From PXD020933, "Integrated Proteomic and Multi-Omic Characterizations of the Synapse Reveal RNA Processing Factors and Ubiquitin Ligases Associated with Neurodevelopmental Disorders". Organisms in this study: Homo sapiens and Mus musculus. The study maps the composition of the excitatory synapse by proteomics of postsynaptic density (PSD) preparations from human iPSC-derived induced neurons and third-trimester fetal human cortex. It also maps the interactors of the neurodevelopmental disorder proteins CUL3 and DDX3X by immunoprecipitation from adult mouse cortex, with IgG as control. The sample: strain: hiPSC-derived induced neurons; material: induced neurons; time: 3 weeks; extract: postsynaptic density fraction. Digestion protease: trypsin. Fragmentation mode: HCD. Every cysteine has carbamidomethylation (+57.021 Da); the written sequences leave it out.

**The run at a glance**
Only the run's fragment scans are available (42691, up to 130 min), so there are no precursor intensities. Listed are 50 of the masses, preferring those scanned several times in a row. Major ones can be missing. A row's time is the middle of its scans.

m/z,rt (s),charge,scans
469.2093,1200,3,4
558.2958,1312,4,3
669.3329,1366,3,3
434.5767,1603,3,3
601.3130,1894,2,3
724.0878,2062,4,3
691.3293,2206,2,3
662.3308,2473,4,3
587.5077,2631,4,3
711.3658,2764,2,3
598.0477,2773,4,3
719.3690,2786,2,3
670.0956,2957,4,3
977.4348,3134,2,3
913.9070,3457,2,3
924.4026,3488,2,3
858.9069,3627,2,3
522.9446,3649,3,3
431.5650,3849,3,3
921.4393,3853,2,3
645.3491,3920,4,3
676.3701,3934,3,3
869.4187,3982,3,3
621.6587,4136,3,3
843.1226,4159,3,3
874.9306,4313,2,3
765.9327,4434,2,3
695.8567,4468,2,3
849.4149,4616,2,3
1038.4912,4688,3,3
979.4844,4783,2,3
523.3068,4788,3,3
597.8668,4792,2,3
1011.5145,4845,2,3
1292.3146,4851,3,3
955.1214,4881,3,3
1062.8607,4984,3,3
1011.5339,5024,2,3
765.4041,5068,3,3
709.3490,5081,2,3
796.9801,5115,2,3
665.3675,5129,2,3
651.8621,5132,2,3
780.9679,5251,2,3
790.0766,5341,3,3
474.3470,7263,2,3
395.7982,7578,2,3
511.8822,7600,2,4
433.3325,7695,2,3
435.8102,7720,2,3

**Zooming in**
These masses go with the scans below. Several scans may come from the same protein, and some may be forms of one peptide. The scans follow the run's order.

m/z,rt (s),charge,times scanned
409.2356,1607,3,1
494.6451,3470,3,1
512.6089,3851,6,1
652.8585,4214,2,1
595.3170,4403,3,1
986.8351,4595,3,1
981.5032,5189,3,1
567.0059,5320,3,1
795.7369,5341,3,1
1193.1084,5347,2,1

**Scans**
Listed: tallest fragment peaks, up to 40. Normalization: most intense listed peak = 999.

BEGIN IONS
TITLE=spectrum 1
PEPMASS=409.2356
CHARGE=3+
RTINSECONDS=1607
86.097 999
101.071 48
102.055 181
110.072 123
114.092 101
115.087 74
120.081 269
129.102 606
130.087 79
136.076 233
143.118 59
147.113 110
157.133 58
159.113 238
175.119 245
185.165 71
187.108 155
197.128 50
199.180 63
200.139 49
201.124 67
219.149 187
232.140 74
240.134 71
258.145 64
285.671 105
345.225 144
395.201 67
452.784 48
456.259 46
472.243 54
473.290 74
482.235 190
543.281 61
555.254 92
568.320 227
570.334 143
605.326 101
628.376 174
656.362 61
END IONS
What each peak is: 86.097: immonium L/I, 101.071: immonium Q, 102.055: immonium E, 157.133: a2, 175.119: y1, 285.671: y5++, 345.225: y3, 456.259: y4-NH3, 472.243: KEVD internal, 570.334: y5, 656.362: b6
Top candidate: LAKEVDPQGLR
Conf.: probable, 90%

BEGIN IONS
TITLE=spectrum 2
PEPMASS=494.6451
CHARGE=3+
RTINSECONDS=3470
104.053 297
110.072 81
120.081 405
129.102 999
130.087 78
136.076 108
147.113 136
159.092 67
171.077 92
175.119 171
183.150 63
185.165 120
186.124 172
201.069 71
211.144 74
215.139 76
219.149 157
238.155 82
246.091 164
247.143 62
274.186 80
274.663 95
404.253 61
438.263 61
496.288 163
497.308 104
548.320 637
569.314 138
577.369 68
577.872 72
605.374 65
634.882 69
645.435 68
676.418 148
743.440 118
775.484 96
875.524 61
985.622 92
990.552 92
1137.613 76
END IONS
What each peak is: 104.053: immonium M, 175.119: y1, 274.663: y4++, 548.320: y4, 676.418: y5
Top candidate: KPLIVASPKM[Oxidation]LLR
Conf.: probable, 90%
Likely also present: MNVFDTELKGLSK, 3+, precursor 494.59. Ions: 147.113: y1, 246.091: b2, 404.253: y4, 875.524: y8, 990.552: y9, 1137.613: y10

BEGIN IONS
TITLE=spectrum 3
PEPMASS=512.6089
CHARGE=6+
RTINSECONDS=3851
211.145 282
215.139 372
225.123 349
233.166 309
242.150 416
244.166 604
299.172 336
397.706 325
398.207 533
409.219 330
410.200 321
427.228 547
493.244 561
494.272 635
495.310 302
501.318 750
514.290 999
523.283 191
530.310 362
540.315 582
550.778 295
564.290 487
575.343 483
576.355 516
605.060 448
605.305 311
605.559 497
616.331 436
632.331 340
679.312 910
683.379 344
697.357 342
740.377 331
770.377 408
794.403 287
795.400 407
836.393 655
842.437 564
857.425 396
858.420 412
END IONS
What each peak is: 225.123: b2-NH3, 242.150: b2, 299.172: b3, 409.219: b4-H2O, 410.200: b4-NH3, 427.228: b4, 501.318: y4, 523.283: b5-NH3, 540.315: b5, 842.437: y7
Top candidate: LQGQLLSIEHEVEAYKNFKPEDPTRK at M+1
Conf.: probable, 85%
Runners-up: something else (unlikely, 15%)

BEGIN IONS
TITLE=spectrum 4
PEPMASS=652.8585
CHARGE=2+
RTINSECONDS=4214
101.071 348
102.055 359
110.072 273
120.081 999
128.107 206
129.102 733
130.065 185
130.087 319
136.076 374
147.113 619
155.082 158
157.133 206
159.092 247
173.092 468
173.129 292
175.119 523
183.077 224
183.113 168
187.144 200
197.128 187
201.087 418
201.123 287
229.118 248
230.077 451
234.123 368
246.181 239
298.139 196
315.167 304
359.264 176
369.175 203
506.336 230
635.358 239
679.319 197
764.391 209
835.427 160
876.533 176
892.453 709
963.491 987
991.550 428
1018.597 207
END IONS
What each peak is: 101.071: immonium Q, 102.055: a1, 120.081: immonium F, 129.102: y1-H2O, 130.087: y1-NH3, 147.113: y1, 173.092: a2, 183.077: b2-H2O, 201.087: b2, 246.181: y2, 359.264: y3, 506.336: y4, 876.533: y7, 991.550: y8
Top candidate: EALDEQLFLVK
Conf.: confident, 99%

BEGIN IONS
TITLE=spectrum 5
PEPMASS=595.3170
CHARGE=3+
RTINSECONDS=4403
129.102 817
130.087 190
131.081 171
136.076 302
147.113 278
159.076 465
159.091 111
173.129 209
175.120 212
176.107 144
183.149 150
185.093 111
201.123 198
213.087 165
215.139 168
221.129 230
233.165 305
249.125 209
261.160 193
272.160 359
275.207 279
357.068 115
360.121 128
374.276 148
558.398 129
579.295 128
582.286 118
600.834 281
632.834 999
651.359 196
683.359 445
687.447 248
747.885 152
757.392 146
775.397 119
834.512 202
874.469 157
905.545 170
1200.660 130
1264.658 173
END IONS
What each peak is: 129.102: y1-H2O, 130.087: y1-NH3, 131.081: a2, 147.113: y1, 159.076: b2, 185.093: PD-CO internal, 213.087: PD internal, 221.129: FT-CO internal, 233.165: LF-CO internal, 249.125: FT internal, 261.160: LF internal, 272.160: b3, 275.207: y2, 360.121: PDM[Oxidation] internal, 374.276: y3, 558.398: y5, 600.834: y11-CH4SO++, 632.834: y11++, 651.359: y12-CH4SO++, 683.359: y12++, 687.447: y6, 747.885: y13-H2O++, 834.512: y7, 905.545: y8, 1200.660: y11-CH4SO, 1264.658: y11
Top candidate: TGLFTPDM[Oxidation]AFEAIVKK
Conf.: confident, 99%

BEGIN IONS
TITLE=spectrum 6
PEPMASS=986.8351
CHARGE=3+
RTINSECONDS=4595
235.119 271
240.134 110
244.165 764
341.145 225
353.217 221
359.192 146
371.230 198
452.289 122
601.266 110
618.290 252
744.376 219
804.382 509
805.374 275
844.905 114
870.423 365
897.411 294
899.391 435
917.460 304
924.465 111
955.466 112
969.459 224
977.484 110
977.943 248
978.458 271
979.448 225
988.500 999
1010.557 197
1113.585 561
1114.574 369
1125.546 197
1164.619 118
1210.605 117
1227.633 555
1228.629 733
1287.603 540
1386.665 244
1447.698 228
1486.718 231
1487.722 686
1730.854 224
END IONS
What each peak is: 240.134: PAA internal, 244.165: y2, 353.217: b4, 359.192: y3, 452.289: b5, 618.290: PGTTFN internal, 804.382: y8, 917.460: y9, 1010.557: b10, 1113.585: y11, 1210.605: y23++, 1227.633: y12, 1228.629: b12, 1730.854: y17
Top candidate: LPAAVSTLQEM[Oxidation]APGTTFNPVIGDSSVDPK
Conf.: probable, 90%

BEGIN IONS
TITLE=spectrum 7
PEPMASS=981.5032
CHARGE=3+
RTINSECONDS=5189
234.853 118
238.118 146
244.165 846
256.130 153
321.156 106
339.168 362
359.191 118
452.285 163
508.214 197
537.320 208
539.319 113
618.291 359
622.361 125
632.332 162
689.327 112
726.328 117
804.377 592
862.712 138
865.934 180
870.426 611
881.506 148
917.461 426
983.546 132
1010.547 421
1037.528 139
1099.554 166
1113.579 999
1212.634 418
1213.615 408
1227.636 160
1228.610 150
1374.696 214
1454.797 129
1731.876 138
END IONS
Relative to scan 6, the neutral mass is about 16.00 Da lighter. The peaks in common include scan 6's b5, b10, y2, y3, y8, y9, y11 and y12. Moved by the same mass: that scan's b12 to 1212.634.
What each peak is: 238.118: PGT-H2O internal, 244.165: y2, 256.130: PGT internal, 359.191: y3, 452.285: b5, 539.319: b6, 618.291: PGTTFN internal, 622.361: b7-H2O, 632.332: y6, 804.377: y8, 865.934: y17++, 881.506: b9, 917.461: y9, 1010.547: b10, 1113.579: y11, 1212.634: b12, 1227.636: y12, 1374.696: y13
Top candidate: LPAAVSTLQEMAPGTTFNPVIGDSSVDPK
Conf.: probable, 90%

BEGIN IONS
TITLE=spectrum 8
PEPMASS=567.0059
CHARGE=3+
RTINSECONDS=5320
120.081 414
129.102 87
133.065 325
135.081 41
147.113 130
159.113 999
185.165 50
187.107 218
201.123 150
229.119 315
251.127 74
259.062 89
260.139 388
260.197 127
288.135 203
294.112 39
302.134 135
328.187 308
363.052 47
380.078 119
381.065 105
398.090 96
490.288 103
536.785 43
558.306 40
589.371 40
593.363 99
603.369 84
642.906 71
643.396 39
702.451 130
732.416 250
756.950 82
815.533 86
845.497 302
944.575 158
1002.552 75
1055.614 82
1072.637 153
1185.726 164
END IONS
What each peak is: 129.102: y1-H2O, 147.113: y1, 159.113: a2, 187.107: b2, 302.134: b3, 328.187: VDL internal, 589.371: y5, 593.363: y10++, 702.451: y6, 756.950: y13++, 815.533: y7, 944.575: y8, 1055.614: y9-NH3, 1072.637: y9, 1185.726: y10
Top candidate: SVDLVIQELINTVKK
Conf.: confident, 99%

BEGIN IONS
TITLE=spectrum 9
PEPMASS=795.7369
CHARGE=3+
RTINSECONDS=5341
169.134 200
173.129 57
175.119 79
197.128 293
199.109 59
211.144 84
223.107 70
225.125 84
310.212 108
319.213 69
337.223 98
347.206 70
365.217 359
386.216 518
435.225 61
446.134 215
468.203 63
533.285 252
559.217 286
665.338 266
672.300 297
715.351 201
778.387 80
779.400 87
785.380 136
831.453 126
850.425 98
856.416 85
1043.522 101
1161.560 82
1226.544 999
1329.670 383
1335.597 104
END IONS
What each peak is: 446.134: b3, 533.285: y5, 559.217: b4, 665.338: y13++, 672.300: b5, 785.380: b6, 831.453: y8, 856.416: b7, 1161.560: y11, 1329.670: y13
Top candidate: [Acetyl]-ENCLILAVTPANTDLANSDALK
Conf.: possible, 40%
Runners-up: something else (possible, 60%)

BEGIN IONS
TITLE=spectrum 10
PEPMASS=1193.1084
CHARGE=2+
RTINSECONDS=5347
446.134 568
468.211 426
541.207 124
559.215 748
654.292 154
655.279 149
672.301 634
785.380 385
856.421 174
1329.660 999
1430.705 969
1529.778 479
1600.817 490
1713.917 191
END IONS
What each peak is: 446.134: b3, 541.207: b4-H2O, 559.215: b4, 654.292: b5-H2O, 655.279: b5-NH3, 672.301: b5, 785.380: b6, 856.421: b7, 1329.660: y13, 1430.705: y14, 1529.778: y15, 1600.817: y16, 1713.917: y17
Top candidate: [Acetyl]-ENCLILAVTPANTDLANSDALK
Conf.: possible, 40%
Runners-up: something else (possible, 60%)

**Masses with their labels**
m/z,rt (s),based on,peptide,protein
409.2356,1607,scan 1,LAKEVDPQGLR,DNM3 (or a close relative)
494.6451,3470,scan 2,KPLIVASPKM[Oxidation]LLR,DHTKD1
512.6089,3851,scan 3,LQGQLLSIEHEVEAYKNFKPEDPTRK at M+1,DNM3
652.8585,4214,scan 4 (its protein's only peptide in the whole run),EALDEQLFLVK,JAKMIP2 (rests on one peptide)
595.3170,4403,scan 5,TGLFTPDM[Oxidation]AFEAIVKK,DNM3 (or a close relative)
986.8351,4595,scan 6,LPAAVSTLQEM[Oxidation]APGTTFNPVIGDSSVDPK,DHTKD1
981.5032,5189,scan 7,LPAAVSTLQEMAPGTTFNPVIGDSSVDPK,DHTKD1
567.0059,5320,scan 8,SVDLVIQELINTVKK,DNM3
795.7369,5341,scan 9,[Acetyl]-ENCLILAVTPANTDLANSDALK (only a guess),"DNM3, if the peptide is right"
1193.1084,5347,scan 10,[Acetyl]-ENCLILAVTPANTDLANSDALK (only a guess),"DNM3, if the peptide is right"

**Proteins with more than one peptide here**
- Scans 1, 3, 5 and 8: 4 peptides of Dynamin-3 (DNM3, Q9UQ16). These scans cover residues 189-199, 300-325, 400-415 and 427-441 of its 869 residues. 2 of the peptides could also come from a close relative. Scans 9 and 10 may belong here too.
- Scans 2, 6 and 7: 2 peptides of 2-oxoadipate dehydrogenase complex component E1 (DHTKD1, Q96HY7). These scans cover residues 759-800 of its 919 residues.